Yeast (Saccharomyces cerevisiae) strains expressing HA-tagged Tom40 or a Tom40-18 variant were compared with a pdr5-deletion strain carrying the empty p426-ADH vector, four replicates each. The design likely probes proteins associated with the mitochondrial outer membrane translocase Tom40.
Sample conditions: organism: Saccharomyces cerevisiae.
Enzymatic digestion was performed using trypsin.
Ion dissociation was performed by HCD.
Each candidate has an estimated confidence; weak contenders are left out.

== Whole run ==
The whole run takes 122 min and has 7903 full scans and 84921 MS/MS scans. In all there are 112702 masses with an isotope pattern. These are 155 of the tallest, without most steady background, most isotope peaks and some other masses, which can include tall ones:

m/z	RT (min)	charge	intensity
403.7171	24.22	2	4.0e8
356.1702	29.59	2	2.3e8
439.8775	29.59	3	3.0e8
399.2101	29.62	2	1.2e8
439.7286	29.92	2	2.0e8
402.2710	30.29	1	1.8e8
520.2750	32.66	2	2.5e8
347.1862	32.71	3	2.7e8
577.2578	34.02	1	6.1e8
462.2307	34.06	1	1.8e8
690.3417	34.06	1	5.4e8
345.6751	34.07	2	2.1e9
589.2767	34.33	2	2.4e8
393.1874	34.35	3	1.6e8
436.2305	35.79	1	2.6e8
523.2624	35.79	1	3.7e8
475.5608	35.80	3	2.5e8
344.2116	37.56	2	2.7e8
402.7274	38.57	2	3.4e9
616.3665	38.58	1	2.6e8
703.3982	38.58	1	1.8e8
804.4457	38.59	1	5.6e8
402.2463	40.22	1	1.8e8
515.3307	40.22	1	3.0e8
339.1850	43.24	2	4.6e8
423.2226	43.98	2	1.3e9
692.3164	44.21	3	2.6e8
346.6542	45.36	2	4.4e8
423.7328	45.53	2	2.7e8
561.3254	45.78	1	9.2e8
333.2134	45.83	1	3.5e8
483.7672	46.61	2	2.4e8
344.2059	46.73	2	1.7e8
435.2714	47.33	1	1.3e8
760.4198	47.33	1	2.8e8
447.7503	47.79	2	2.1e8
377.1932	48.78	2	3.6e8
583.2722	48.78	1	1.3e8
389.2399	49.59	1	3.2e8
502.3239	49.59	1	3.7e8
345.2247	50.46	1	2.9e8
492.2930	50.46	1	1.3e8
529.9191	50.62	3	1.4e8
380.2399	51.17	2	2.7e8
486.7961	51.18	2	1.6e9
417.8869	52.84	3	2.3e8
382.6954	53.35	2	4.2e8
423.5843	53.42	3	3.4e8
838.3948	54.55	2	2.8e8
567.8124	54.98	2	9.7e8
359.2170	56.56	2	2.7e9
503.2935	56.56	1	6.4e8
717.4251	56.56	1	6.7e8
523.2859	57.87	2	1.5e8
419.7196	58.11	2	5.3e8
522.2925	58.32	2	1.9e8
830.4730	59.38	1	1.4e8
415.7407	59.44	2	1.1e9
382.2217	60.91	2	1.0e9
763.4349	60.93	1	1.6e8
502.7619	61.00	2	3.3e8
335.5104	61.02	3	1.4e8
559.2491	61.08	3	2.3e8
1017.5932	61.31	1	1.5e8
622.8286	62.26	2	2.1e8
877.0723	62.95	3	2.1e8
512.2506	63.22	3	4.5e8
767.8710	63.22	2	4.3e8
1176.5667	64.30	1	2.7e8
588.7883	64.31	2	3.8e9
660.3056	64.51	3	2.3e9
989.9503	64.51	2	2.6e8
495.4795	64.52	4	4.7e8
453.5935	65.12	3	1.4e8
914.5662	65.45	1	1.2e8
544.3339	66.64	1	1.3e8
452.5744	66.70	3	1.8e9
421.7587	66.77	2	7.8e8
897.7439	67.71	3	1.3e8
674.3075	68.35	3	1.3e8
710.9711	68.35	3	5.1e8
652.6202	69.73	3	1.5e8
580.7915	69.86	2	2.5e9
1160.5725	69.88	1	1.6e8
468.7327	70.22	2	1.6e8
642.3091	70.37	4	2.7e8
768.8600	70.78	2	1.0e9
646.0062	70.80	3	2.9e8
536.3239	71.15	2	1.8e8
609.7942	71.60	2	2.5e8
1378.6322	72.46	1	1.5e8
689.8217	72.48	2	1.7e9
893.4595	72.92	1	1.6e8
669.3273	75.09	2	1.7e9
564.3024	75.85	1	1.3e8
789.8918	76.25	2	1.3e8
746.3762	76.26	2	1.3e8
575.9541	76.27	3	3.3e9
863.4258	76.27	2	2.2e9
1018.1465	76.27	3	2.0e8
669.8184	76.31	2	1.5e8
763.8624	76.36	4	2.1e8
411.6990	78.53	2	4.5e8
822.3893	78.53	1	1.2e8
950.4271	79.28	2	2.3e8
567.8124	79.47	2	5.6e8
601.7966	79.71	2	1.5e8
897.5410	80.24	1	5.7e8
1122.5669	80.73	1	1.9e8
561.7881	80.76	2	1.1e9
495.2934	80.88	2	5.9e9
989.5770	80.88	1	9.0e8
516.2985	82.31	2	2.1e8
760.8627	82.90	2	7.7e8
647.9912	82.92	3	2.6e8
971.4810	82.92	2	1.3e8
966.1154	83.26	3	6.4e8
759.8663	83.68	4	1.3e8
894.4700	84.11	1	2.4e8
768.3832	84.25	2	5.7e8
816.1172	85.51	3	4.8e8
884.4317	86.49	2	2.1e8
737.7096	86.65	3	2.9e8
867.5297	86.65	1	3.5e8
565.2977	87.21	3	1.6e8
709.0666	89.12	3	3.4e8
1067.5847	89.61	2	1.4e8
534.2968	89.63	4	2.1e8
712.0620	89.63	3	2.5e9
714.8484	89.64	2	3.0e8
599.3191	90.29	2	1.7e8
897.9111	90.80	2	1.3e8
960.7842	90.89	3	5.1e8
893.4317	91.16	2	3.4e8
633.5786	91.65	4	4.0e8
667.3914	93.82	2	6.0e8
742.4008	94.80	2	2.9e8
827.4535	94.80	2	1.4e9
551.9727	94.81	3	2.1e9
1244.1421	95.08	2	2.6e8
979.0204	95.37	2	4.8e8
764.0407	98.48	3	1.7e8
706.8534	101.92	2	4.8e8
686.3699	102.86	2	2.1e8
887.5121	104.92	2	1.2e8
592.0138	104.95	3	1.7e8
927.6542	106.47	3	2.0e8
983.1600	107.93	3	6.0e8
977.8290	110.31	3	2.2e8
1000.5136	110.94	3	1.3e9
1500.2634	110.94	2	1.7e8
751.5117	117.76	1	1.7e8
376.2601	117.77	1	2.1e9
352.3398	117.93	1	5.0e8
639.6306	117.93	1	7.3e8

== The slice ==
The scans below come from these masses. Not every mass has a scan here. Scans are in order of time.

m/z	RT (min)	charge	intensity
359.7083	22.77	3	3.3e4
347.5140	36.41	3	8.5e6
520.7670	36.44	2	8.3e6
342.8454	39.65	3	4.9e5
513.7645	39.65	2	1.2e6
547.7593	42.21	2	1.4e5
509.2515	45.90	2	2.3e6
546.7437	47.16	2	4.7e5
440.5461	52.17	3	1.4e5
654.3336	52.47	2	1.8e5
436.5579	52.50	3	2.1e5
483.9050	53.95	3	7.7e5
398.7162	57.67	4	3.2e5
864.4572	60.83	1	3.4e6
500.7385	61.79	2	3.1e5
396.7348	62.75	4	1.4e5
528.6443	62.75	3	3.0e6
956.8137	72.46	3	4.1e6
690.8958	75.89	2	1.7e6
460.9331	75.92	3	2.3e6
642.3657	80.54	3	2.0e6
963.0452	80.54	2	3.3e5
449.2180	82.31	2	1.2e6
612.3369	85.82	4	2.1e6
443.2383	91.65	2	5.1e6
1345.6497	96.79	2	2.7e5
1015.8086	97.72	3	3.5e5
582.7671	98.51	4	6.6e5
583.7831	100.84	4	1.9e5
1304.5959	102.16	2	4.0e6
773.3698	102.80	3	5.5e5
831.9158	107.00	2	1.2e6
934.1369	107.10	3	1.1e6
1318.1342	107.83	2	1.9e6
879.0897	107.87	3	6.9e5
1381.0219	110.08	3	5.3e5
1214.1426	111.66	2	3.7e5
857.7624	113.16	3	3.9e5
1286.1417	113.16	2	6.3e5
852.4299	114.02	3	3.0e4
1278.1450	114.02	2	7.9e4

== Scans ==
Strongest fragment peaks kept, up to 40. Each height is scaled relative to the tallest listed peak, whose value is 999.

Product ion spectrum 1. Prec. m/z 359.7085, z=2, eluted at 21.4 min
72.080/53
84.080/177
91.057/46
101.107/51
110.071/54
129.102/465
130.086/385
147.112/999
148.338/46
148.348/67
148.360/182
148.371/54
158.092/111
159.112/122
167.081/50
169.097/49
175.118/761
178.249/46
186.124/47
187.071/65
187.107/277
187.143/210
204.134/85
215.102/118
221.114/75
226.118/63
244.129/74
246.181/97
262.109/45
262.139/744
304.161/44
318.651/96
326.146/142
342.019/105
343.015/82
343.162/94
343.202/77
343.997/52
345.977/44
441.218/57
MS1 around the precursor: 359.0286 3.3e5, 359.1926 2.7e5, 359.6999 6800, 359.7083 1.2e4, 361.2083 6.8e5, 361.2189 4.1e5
ID: no peptide assigned

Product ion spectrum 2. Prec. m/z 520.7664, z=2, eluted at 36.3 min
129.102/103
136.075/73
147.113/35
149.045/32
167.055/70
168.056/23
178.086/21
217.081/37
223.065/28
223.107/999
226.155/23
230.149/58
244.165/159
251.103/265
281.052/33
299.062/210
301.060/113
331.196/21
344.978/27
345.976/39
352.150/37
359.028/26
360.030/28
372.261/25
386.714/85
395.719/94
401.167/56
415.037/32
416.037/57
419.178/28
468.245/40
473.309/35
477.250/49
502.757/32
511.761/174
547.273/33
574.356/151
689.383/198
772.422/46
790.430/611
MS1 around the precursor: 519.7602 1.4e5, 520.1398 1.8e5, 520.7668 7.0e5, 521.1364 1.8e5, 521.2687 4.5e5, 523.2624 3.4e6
ID: SYTN[+0.9840]TTKPK (prob. 99%)
Peaks accounted for: 129.102 y1-H2O, 136.075 imm. Y, 147.113 y1, 217.081 internal TN[+0.9840], 223.107 a2, 226.155 y2-H2O, 230.149 internal TK, 244.165 y2, 251.103 b2, 331.196 internal TTK, 352.150 b3, 372.261 y3, 386.714 y7-H2O++, 395.719 y7++, 419.178 internal TN[+0.9840]TT, 468.245 y8-H2O++, 473.309 y4, 477.250 y8++, 511.761 precursor-H2O++, 574.356 y5, 689.383 y6, 772.422 y7-H2O, 790.430 y7

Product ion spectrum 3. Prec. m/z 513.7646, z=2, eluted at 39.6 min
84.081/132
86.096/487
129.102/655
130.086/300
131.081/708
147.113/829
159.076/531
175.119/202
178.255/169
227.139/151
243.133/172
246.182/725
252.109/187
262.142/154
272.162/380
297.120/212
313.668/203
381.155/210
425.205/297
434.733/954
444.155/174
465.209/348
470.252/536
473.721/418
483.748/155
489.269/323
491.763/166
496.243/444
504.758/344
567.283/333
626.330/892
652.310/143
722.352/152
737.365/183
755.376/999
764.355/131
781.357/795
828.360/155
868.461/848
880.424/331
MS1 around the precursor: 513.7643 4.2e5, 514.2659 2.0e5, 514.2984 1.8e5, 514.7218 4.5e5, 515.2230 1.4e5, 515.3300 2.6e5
ID: SALEHNEVK (prob. 99%)
Peaks accounted for: 84.081 imm. K-NH3, 86.096 imm. L/I, 129.102 y1-H2O, 130.086 y1-NH3, 131.081 a2, 147.113 y1, 159.076 b2, 243.133 internal LE, 246.182 y2, 252.109 internal HN, 272.162 b3, 313.668 y5++, 381.155 internal EHN, 434.733 y7++, 470.252 y8++, 489.269 y4, 504.758 precursor-H2O++, 626.330 y5, 652.310 b6, 737.365 y6-H2O, 755.376 y6, 781.357 b7, 868.461 y7, 880.424 b8
Looks chimeric with: EANM[+15.9949]AAYDK (2+, m/z 514.72): 262.142 y2, 425.205 y3, 496.243 y4, 567.283 y5, 828.360 y7

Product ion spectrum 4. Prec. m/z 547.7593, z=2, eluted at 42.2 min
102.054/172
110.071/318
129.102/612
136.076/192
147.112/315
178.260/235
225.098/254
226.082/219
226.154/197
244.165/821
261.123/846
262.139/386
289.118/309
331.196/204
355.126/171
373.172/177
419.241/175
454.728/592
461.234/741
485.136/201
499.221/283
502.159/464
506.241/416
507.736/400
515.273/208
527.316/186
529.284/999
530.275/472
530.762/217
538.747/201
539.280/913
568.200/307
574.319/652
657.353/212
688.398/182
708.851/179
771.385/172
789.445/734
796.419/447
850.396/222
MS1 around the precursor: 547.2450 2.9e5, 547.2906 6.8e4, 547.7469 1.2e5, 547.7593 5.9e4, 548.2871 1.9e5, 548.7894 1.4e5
ID: DAHEDPVSPK (prob. 99%)
Peaks accounted for: 102.054 imm. E, 110.071 imm. H, 129.102 y1-H2O, 147.112 y1, 226.154 y2-H2O, 244.165 y2, 331.196 y3, 454.728 y8++, 527.316 y5, 538.747 precursor-H2O++, 568.200 b5, 771.385 y7

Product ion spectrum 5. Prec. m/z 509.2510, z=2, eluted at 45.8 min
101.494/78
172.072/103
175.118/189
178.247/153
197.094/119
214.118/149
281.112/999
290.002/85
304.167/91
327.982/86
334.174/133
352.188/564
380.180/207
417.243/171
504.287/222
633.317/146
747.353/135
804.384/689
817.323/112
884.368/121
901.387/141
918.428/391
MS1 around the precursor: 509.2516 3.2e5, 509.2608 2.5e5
ID: VNGNESLER (prob. 99%)
Peaks accounted for: 172.072 internal NG, 175.118 y1, 197.094 b2-NH3, 214.118 b2, 304.167 y2, 417.243 y3, 504.287 y4, 633.317 y5, 747.353 y6, 804.384 y7, 901.387 y8-NH3, 918.428 y8

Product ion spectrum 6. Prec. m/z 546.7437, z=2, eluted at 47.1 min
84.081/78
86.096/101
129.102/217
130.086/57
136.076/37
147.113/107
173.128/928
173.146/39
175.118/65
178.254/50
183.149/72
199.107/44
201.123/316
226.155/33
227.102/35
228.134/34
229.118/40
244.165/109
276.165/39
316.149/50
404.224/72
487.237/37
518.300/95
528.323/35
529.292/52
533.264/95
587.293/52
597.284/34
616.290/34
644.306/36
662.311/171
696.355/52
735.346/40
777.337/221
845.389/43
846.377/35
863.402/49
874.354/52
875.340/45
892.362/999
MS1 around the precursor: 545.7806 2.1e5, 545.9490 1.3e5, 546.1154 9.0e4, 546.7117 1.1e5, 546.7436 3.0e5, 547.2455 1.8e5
ID: SLDDEEQTR (prob. 99%)
Peaks accounted for: 86.096 imm. L/I, 173.128 a2, 175.118 y1, 201.123 b2, 229.118 internal LD, 276.165 y2, 316.149 b3, 404.224 y3, 533.264 y4, 662.311 y5, 777.337 y6, 874.354 y7-H2O, 875.340 y7-NH3, 892.362 y7

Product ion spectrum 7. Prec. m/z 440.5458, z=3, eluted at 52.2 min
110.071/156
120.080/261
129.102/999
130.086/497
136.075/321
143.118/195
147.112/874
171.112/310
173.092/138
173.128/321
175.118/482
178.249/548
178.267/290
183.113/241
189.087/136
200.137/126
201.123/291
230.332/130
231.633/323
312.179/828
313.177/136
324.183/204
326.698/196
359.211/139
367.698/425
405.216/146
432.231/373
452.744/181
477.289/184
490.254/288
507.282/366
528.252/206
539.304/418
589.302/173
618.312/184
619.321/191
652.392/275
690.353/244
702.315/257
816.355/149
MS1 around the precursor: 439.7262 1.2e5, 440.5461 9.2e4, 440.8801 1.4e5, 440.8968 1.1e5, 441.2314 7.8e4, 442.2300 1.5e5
ID: RFWQSSTDHR (prob. 85%)
Peaks accounted for: 110.071 imm. H, 120.080 imm. F, 175.118 y1, 312.179 y2, 490.254 b3, 528.252 y4, 618.312 b4, 702.315 y6

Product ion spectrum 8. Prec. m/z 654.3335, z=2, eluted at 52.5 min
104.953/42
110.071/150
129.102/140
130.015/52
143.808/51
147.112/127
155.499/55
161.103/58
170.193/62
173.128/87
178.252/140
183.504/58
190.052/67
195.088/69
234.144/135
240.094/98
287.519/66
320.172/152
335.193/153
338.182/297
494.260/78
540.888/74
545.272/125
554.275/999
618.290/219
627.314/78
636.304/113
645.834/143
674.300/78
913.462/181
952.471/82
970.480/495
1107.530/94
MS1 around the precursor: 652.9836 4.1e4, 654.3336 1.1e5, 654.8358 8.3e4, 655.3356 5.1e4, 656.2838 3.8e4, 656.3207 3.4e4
ID: SLHGSAYASVTSK (prob. 99%)
Peaks accounted for: 110.071 imm. H, 129.102 y1-H2O, 147.112 y1, 173.128 a2, 195.088 internal HG, 234.144 y2, 320.172 b3-H2O, 335.193 y3, 338.182 b3, 545.272 y11-H2O++, 554.275 y11++, 913.462 y9, 952.471 y10-H2O, 970.480 y10, 1107.530 y11

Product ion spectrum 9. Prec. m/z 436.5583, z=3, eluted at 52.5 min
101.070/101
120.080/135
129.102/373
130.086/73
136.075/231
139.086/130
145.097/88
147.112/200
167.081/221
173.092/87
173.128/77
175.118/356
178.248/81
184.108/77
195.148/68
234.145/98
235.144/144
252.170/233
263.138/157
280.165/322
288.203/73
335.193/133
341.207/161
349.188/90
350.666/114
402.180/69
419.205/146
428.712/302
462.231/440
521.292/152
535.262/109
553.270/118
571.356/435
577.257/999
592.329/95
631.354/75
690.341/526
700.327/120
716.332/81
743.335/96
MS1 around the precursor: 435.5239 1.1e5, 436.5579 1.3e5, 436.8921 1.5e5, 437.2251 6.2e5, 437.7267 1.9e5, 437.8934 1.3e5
The same neutral mass as scan 8, in a different charge state and at about the same time. The peaks in common include that scan's y1, y2 and y3.
ID: SLHGSAYASVTSK (prob. 99%)
Peaks accounted for: 129.102 y1-H2O, 130.086 y1-NH3, 136.075 imm. Y, 147.112 y1, 173.128 a2, 234.145 y2, 335.193 y3, 521.292 y5, 535.262 b6-H2O, 553.270 b6, 592.329 y6, 716.332 b7

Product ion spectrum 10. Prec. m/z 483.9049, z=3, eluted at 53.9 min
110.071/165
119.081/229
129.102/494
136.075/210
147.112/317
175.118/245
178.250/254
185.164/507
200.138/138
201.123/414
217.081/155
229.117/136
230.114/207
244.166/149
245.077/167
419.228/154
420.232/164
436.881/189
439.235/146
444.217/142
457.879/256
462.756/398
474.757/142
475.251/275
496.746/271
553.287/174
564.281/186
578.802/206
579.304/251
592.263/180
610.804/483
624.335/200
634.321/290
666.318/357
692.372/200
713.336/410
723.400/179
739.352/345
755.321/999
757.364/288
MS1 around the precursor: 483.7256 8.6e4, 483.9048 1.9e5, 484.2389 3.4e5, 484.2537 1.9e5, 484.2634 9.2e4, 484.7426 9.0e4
ID: TQDIDNAKEM[+15.9949]LR (prob. 99%)
Peaks accounted for: 175.118 y1, 230.114 b2, 439.235 y7++, 496.746 y8++, 553.287 y9++, 564.281 y4, 578.802 y10-CH4SO++, 579.304 y10-CH4SO++ iso1, 610.804 y10++, 666.318 y11-NH3++, 692.372 y5

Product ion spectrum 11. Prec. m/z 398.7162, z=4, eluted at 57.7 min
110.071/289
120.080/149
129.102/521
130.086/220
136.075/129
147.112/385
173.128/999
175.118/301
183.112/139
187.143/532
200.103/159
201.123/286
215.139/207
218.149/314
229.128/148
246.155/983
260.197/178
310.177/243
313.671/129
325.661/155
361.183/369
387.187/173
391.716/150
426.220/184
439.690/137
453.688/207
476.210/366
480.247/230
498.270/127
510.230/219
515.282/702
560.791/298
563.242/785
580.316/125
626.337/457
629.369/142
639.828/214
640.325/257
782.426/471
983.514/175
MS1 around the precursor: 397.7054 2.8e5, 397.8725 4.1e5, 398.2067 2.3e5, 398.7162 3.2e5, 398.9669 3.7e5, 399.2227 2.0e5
ID: ITVGTHEENTHLIK (prob. 99%)
Peaks accounted for: 110.071 imm. H, 129.102 y1-H2O, 130.086 y1-NH3, 147.112 y1, 187.143 y3++, 215.139 b2, 260.197 y2, 560.791 y9++, 639.828 y11++, 640.325 y11++ iso1, 983.514 y8

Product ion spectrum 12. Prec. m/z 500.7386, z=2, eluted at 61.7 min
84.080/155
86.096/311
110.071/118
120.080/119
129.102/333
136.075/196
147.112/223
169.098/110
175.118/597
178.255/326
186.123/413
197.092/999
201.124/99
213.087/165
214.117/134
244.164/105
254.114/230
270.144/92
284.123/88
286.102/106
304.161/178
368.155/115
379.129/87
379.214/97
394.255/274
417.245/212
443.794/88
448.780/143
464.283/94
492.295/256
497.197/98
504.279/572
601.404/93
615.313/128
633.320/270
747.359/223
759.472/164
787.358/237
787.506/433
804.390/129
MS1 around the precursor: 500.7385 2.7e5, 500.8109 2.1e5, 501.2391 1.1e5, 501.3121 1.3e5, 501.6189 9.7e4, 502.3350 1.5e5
Relative to scan 5, this peptide measures about 17.02 Da lighter. Recurring here: scan 5's y1, y2, y3, y4, y5, y6 and y7. Shifted by that mass: that scan's b2 to 197.092.
ID: VN[-17.0265]GNESLER (prob. 70%)
Peaks accounted for: 86.096 imm. L/I, 169.098 a2, 175.118 y1, 197.092 b2, 201.124 internal SL, 254.114 b3, 304.161 y2, 368.155 b4, 417.245 y3, 497.197 b5, 504.279 y4, 615.313 y5-H2O, 633.320 y5, 747.359 y6, 787.358 y7-NH3, 804.390 y7

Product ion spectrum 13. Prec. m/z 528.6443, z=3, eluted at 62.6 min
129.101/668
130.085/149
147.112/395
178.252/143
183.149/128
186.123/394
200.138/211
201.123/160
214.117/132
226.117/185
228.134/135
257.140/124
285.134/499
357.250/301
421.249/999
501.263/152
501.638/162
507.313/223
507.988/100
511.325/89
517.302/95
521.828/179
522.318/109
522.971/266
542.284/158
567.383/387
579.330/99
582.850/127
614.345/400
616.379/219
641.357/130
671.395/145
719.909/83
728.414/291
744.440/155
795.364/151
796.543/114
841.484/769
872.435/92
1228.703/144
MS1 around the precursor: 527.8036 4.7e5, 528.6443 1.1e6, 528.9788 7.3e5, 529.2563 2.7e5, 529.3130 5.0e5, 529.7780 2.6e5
ID: KNIADVM[+15.9949]TKPLPIK (prob. 99%)
Peaks accounted for: 129.101 y1-H2O, 130.085 y1-NH3, 147.112 y1, 226.117 b2-NH3, 357.250 y3, 507.313 precursor-CH4SO+++, 521.828 y9++, 522.971 precursor-NH3+++, 542.284 b5, 567.383 y5, 579.330 y10++, 614.345 b11++, 641.357 b6, 671.395 y12++, 719.909 y13-NH3++, 728.414 y13++, 796.543 y7, 872.435 b8-NH3, 1228.703 y11

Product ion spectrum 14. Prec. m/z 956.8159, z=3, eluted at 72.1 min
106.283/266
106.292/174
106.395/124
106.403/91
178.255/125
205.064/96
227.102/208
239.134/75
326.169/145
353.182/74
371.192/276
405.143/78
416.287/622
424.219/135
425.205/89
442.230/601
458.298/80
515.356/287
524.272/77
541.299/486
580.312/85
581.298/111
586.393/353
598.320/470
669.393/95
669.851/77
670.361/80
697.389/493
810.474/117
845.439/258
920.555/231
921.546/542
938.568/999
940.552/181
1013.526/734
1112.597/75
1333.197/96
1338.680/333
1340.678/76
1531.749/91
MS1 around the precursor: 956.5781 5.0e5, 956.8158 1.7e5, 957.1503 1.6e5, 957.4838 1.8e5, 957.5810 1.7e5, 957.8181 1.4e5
ID: GM[+15.9949]AELNVQESKVEVPEVPAPTKNEEK (prob. 60%)
Peaks accounted for: 205.064 b2, 405.143 b4, 669.851 y12++, 845.439 y7, 1013.526 y9, 1112.597 y10, 1338.680 y12

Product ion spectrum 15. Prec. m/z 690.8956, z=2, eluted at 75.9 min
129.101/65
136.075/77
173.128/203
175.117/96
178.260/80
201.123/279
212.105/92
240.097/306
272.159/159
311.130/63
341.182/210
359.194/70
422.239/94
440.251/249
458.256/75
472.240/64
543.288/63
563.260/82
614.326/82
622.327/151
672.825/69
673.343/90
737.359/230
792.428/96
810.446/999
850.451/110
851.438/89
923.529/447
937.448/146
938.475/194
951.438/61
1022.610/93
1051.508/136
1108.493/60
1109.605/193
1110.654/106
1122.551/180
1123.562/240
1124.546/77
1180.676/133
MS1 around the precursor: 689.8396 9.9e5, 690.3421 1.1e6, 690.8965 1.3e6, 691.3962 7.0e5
ID: SLASVLPVAASHTK (prob. 99%)
Peaks accounted for: 129.101 y1-H2O, 173.128 a2, 201.123 b2, 272.159 b3, 341.182 b4-H2O, 359.194 b4, 440.251 b5-H2O, 458.256 b5, 543.288 y5, 614.326 y6, 792.428 y8-H2O, 810.446 y8, 923.529 y9, 1022.610 y10, 1180.676 y12

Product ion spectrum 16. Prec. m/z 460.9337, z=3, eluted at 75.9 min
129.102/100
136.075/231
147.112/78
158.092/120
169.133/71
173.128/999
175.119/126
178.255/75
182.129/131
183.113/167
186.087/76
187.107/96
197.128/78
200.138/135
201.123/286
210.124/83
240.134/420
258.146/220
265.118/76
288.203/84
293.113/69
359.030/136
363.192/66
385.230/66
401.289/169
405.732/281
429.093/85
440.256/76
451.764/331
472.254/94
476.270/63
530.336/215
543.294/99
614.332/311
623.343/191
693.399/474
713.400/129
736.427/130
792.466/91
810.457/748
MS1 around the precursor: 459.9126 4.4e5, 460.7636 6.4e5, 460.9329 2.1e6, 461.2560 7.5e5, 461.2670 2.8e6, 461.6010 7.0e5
Same neutral mass as scan 15, in a different charge state and at about the same time. Shared peaks include scan 15's b2, y5, y6 and y8.
ID: SLASVLPVAASHTK (prob. 99%)
Peaks accounted for: 129.102 y1-H2O, 147.112 y1, 173.128 a2, 183.113 b2-H2O, 197.128 internal PV, 201.123 b2, 240.134 internal ASV-H2O, 258.146 internal ASV, 385.230 y3, 405.732 y8++, 440.256 b5-H2O, 472.254 y4, 543.294 y5, 614.332 y6, 713.400 y7, 810.457 y8

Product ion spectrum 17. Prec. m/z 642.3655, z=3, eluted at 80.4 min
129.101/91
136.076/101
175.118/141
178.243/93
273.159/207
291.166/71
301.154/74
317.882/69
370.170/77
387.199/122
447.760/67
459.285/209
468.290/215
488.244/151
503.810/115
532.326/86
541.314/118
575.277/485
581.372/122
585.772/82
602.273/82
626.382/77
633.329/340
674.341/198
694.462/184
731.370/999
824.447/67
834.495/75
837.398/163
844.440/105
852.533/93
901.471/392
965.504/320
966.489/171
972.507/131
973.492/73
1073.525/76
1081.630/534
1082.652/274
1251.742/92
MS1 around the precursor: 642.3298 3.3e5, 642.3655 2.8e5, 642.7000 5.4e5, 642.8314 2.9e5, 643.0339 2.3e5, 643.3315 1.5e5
ID: IRPTLIGTTAGLGVSTPDR (prob. 99%)
Peaks accounted for: 175.118 y1, 370.170 y3-NH3, 387.199 y3, 468.290 b4, 488.244 y4, 503.810 b10-H2O++, 532.326 b11-H2O++, 541.314 b11++, 575.277 y5, 581.372 b5, 626.382 b13++, 674.341 y6, 694.462 b6, 731.370 y7, 844.440 y8, 852.533 b8, 901.471 y9, 972.507 y10, 1081.630 b11, 1251.742 b13

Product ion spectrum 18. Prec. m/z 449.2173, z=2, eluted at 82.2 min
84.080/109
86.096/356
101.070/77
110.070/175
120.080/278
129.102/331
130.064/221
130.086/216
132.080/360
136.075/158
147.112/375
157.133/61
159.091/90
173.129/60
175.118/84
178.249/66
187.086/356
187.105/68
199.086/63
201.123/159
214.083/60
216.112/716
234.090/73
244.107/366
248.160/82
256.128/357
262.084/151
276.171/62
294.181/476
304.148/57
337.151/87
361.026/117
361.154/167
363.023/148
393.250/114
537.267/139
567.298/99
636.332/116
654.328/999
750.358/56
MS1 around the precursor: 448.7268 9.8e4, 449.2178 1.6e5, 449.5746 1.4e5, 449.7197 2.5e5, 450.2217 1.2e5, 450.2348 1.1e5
ID: GWSC[+71.0371]VFK (prob. 90%)
Peaks accounted for: 84.080 imm. K-NH3, 120.080 imm. F, 129.102 y1-H2O, 130.086 y1-NH3, 147.112 y1, 159.091 imm. W, 216.112 a2, 234.090 internal SC[+71.0371]-CO, 244.107 b2, 262.084 internal SC[+71.0371], 276.171 y2-H2O, 294.181 y2, 361.154 internal SC[+71.0371]V, 393.250 y3, 567.298 y4, 654.328 y5

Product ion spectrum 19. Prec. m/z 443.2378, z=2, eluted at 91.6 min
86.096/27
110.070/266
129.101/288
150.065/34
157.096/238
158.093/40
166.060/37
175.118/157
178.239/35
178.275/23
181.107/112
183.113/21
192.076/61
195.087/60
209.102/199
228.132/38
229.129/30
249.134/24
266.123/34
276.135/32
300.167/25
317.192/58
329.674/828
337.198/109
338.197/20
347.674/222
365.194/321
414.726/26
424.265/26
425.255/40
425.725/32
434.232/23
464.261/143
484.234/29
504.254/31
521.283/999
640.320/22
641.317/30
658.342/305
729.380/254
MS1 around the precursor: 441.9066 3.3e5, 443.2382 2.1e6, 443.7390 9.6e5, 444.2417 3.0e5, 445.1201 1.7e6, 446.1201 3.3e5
ID: GVAHGFAAR (prob. 99%)
Peaks accounted for: 110.070 imm. H, 129.101 a2, 157.096 b2, 158.093 y1-NH3, 175.118 y1, 181.107 internal AH-CO, 195.087 internal HG, 209.102 internal AH, 228.132 b3, 229.129 y2-NH3, 266.123 internal AHG, 276.135 internal GFA, 300.167 y3-NH3, 317.192 y3, 329.674 y6++, 337.198 a4, 365.194 b4, 414.726 y8++, 434.232 precursor-H2O++, 464.261 y4, 504.254 y5-NH3, 521.283 y5, 640.320 b7, 641.317 y6-NH3, 658.342 y6, 729.380 y7

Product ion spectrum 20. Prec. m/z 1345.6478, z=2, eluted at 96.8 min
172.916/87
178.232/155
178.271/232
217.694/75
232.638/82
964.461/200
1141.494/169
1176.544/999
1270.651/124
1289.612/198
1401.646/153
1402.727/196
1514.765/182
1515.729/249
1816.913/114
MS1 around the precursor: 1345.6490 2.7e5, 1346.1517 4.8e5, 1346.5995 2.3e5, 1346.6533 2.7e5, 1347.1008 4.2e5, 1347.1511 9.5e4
ID: ITSQASSAEHEFLIPDSASWQMVR (prob. 60%)
Peaks accounted for: 964.461 y8, 1141.494 b11, 1176.544 y10, 1289.612 y11, 1401.646 b13, 1402.727 y12, 1514.765 b14

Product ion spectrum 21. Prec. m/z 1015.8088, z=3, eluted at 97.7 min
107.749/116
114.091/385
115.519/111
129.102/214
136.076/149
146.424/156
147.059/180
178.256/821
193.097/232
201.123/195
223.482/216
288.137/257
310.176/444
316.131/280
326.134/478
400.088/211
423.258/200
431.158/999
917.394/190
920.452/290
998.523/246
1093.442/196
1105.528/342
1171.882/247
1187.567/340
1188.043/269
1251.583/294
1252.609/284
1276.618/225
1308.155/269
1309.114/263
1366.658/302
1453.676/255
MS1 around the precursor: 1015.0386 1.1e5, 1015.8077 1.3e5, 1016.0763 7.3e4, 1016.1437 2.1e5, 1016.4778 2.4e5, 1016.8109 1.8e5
ID: [+42.0106]-VC[+71.0371]DIEYEQLC[+71.0371]NVDSKDINEDILYK (prob. 40%)
Peaks accounted for: 114.091 a1, 129.102 y1-H2O, 136.076 imm. Y, 288.137 a2, 310.176 y2, 316.131 b2, 423.258 y3, 431.158 b3, 920.452 y15++, 1093.442 b8, 1105.528 y18++, 1251.583 y20++

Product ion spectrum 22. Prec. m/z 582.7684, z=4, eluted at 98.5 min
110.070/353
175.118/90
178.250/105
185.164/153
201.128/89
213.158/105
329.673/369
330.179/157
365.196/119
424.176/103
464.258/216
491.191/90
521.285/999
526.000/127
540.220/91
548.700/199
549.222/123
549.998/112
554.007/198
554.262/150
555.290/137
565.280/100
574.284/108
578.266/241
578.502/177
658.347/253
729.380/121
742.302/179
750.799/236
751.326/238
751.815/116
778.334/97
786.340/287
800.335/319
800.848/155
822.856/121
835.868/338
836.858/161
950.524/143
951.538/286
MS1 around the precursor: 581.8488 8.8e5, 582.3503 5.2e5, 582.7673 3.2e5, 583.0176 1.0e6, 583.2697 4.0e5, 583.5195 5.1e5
ID: DNHATYQLDLFSGVAHGFAAR + a potassium ion in place of a proton (+37.956 Da) (site open) (prob. 40%)
Peaks accounted for: 110.070 imm. H, 175.118 y1, 329.673 y6++, 365.196 y7++, 464.258 y4, 491.191 b8++, 521.285 y5, 548.700 b9++, 578.266 precursor-H2O++++, 578.502 precursor-NH3++++, 658.347 y6, 729.380 y7, 742.302 b13-NH3++, 750.799 b13++, 800.335 b14++, 835.868 b15++

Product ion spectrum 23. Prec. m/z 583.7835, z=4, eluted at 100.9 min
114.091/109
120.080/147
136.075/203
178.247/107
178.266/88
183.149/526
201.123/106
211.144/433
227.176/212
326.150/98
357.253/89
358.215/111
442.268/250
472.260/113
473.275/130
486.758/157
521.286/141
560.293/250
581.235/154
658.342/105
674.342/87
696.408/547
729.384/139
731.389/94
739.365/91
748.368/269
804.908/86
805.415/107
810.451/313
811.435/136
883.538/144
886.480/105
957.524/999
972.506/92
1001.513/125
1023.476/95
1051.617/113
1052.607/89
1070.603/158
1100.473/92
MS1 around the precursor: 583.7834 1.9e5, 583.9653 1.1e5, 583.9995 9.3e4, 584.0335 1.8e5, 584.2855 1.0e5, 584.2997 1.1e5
ID: [+42.0106]-DNHATYQLDLFSGVAHGFAAR (prob. 30%)
Peaks accounted for: 120.080 imm. F, 136.075 imm. Y, 486.758 y10++, 521.286 y5, 560.293 y11++, 581.235 b5, 658.342 y6, 674.342 y13++, 729.384 y7, 972.506 y10, 1100.473 b9

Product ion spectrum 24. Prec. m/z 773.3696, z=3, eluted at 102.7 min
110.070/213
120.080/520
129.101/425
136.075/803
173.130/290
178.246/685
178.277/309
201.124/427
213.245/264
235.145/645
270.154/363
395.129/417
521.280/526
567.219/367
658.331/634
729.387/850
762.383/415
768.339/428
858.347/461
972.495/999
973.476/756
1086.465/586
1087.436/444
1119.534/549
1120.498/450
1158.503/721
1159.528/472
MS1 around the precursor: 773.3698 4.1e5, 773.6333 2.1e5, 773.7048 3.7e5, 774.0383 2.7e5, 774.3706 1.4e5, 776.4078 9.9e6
ID: [+27.9949]-DNHATYQLDLFSGVAHGFAAR (prob. 30%)
Peaks accounted for: 110.070 imm. H, 120.080 imm. F, 136.075 imm. Y, 395.129 b3, 521.280 y5, 567.219 b5, 658.331 y6, 729.387 y7, 858.347 b7, 972.495 y10, 1086.465 b9

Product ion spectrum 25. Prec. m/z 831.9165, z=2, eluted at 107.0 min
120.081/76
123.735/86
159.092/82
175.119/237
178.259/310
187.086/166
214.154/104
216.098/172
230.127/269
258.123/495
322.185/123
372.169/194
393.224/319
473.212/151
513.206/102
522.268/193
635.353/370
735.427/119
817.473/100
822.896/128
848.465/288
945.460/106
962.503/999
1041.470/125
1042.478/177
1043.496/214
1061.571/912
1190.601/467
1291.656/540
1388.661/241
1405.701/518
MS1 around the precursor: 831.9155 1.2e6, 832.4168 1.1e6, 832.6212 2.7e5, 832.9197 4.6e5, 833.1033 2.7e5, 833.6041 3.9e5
ID: AWNTEVNNVLEAFR (prob. 99%)
Peaks accounted for: 120.081 imm. F, 159.092 imm. W, 175.119 y1, 216.098 internal NT, 230.127 a2, 258.123 b2, 322.185 y2, 372.169 b3, 393.224 y3, 473.212 b4, 522.268 y4, 635.353 y5, 822.896 precursor-H2O++, 848.465 y7, 945.460 y8-NH3, 962.503 y8, 1061.571 y9, 1190.601 y10, 1291.656 y11, 1388.661 y12-NH3, 1405.701 y12

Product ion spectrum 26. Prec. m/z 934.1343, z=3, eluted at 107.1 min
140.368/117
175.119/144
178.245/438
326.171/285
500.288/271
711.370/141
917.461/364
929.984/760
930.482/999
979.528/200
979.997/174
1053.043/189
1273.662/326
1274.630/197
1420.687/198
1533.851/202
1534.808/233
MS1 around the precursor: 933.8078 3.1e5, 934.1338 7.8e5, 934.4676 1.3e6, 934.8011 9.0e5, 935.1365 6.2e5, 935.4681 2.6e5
ID: ASAGYM[+15.9949]VFVPDILFGDAISSDKPIDR (prob. 90%)
Peaks accounted for: 175.119 y1, 326.171 internal PDI, 500.288 y4, 917.461 y8, 929.984 y17++, 930.482 y17++ iso1, 979.528 y18++, 1053.043 y19++, 1273.662 y12, 1420.687 y13

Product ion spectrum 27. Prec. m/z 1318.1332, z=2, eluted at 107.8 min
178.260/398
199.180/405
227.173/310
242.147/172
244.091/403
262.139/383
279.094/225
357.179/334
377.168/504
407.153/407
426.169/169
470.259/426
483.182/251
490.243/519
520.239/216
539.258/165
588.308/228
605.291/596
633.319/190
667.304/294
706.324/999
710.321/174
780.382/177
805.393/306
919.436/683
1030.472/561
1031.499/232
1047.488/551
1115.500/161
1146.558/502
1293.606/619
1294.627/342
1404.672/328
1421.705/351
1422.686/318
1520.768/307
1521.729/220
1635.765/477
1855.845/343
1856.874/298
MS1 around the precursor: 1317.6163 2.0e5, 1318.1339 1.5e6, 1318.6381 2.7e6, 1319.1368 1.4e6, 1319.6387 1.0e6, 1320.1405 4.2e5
ID: IIQDYFGYDVQFVQNVTDIDDK (prob. 99%)
Peaks accounted for: 199.180 a2, 227.173 b2, 242.147 internal IQ, 244.091 internal QD, 262.139 y2, 279.094 internal DY, 377.168 y3, 407.153 internal QDY, 470.259 b4, 483.182 internal DYFG, 490.243 y4, 520.239 internal IQDY, 633.319 b5, 706.324 y6, 780.382 b6, 805.393 y7, 919.436 y8, 1030.472 y9-NH3, 1047.488 y9, 1115.500 b9, 1146.558 y10, 1404.672 y12-NH3, 1421.705 y12, 1520.768 y13, 1635.765 y14, 1855.845 y16

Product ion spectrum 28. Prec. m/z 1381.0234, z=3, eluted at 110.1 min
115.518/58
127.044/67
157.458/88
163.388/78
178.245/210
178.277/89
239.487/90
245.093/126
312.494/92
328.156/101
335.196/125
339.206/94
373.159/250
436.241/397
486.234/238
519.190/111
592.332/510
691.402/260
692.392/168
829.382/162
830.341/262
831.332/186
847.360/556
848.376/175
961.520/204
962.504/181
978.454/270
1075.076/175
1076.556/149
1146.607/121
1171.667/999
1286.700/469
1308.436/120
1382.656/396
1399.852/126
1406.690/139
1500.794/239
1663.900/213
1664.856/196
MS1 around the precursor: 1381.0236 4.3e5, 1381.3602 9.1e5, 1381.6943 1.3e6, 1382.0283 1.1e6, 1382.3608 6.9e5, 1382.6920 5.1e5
ID: DTLNAM[+15.9949]NAPLQGYPTELFPM[+15.9949]QLYTLDPLGNVVGVTSTK (prob. 90%)
Peaks accounted for: 335.196 y3, 339.206 internal PLQ, 436.241 y4, 592.332 y6, 691.402 y7, 830.341 b8-NH3, 847.360 b8, 961.520 y10, 1075.076 y20++, 1171.667 y12, 1286.700 y13, 1663.900 y16

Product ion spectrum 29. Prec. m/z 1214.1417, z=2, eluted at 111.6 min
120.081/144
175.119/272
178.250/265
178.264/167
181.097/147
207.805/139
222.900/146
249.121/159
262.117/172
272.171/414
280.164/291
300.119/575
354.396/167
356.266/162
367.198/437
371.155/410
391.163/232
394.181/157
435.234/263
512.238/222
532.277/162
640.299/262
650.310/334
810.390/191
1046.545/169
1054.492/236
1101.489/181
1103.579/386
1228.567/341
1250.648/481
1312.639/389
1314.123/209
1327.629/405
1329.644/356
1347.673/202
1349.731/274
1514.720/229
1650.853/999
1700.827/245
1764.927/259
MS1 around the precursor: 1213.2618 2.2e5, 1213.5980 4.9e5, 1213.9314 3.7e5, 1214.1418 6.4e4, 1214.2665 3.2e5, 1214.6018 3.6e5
ID: FTLSTINPGFVFGPQLFADSLR (prob. 90%)
Peaks accounted for: 120.081 imm. F, 175.119 y1, 249.121 b2, 532.277 b5-H2O, 1046.545 y9, 1103.579 y10, 1250.648 y11, 1349.731 y12, 1650.853 y15, 1764.927 y16

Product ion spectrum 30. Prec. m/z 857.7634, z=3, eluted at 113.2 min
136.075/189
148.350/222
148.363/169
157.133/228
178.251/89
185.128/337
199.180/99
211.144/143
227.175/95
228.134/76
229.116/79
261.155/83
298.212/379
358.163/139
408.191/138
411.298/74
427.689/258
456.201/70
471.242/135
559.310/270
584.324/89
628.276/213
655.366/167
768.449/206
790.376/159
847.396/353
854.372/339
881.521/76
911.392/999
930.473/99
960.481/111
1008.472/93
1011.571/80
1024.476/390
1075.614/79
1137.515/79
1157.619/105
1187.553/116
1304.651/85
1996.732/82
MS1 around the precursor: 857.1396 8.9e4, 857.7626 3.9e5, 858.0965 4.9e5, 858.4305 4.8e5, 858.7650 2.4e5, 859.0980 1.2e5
ID: AILLEDIIEM[+15.9949]LNYLGPEGYM[+15.9949]NK (prob. 99%)
Peaks accounted for: 136.075 imm. Y, 157.133 a2, 185.128 b2, 199.180 internal IL-CO, 227.175 internal IL, 228.134 internal LN, 229.116 internal DI, 261.155 y2, 298.212 b3, 358.163 internal LED, 408.191 y3, 411.298 b4, 427.689 y7++, 456.201 y8++, 471.242 internal LLED, 628.276 y5, 655.366 b6, 768.449 b7, 790.376 y7-CH4SO, 847.396 y8-CH4SO, 854.372 y7, 911.392 y8, 960.481 y9-CH4SO, 1024.476 y9, 1157.619 b10

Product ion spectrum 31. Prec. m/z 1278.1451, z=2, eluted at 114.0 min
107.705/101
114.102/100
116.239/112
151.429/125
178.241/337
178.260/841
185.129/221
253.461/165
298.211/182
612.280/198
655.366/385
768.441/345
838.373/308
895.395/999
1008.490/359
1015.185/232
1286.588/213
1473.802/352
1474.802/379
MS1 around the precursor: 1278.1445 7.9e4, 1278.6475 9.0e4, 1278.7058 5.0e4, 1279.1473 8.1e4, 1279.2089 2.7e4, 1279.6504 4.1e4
Compared with scan 30, this peptide measures about 15.99 Da lighter. Shared peaks include scan 30's b2, b3, b6 and b7. Shifted by that mass: that scan's y5 to 612.280, y7 to 838.373, y8 to 895.395, y9 to 1008.490.
ID: AILLEDIIEM[+15.9949]LNYLGPEGYMNK (prob. 90%)
Peaks accounted for: 185.129 b2, 298.211 b3, 612.280 y5, 655.366 b6, 768.441 b7, 838.373 y7, 895.395 y8, 1008.490 y9

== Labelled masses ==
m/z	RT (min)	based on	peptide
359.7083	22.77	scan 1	unassigned
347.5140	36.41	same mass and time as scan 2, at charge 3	SYTN[+0.9840]TTKPK
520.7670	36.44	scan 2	SYTN[+0.9840]TTKPK
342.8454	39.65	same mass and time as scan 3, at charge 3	SALEHNEVK
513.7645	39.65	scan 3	SALEHNEVK
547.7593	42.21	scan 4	DAHEDPVSPK
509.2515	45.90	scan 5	VNGNESLER
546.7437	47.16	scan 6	SLDDEEQTR
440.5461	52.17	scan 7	RFWQSSTDHR
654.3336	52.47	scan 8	SLHGSAYASVTSK
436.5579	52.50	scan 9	SLHGSAYASVTSK
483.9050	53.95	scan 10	TQDIDNAKEM[+15.9949]LR
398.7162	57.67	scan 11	ITVGTHEENTHLIK
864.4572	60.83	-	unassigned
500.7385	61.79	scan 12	VN[-17.0265]GNESLER (uncertain)
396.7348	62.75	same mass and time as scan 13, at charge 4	KNIADVM[+15.9949]TKPLPIK
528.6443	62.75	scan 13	KNIADVM[+15.9949]TKPLPIK
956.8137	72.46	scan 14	GM[+15.9949]AELNVQESKVEVPEVPAPTKNEEK (uncertain)
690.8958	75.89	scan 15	SLASVLPVAASHTK
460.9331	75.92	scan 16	SLASVLPVAASHTK
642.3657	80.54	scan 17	IRPTLIGTTAGLGVSTPDR
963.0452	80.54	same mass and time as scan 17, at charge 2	IRPTLIGTTAGLGVSTPDR
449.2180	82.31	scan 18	GWSC[+71.0371]VFK
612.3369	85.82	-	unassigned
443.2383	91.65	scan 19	GVAHGFAAR
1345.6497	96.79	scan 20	ITSQASSAEHEFLIPDSASWQMVR (uncertain)
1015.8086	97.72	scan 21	[+42.0106]-VC[+71.0371]DIEYEQLC[+71.0371]NVDSKDINEDILYK (only a guess)
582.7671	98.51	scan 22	DNHATYQLDLFSGVAHGFAAR + a potassium ion in place of a proton (+37.956 Da) (site open) (only a guess)
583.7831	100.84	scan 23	[+42.0106]-DNHATYQLDLFSGVAHGFAAR (only a guess)
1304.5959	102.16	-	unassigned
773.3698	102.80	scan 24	[+27.9949]-DNHATYQLDLFSGVAHGFAAR (only a guess)
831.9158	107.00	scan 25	AWNTEVNNVLEAFR
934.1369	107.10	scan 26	ASAGYM[+15.9949]VFVPDILFGDAISSDKPIDR
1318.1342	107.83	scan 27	IIQDYFGYDVQFVQNVTDIDDK
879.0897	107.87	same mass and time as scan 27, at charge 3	IIQDYFGYDVQFVQNVTDIDDK
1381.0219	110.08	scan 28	DTLNAM[+15.9949]NAPLQGYPTELFPM[+15.9949]QLYTLDPLGNVVGVTSTK
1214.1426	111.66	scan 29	FTLSTINPGFVFGPQLFADSLR
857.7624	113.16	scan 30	AILLEDIIEM[+15.9949]LNYLGPEGYM[+15.9949]NK
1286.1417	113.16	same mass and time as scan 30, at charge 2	AILLEDIIEM[+15.9949]LNYLGPEGYM[+15.9949]NK
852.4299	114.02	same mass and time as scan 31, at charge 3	AILLEDIIEM[+15.9949]LNYLGPEGYMNK
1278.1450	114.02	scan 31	AILLEDIIEM[+15.9949]LNYLGPEGYMNK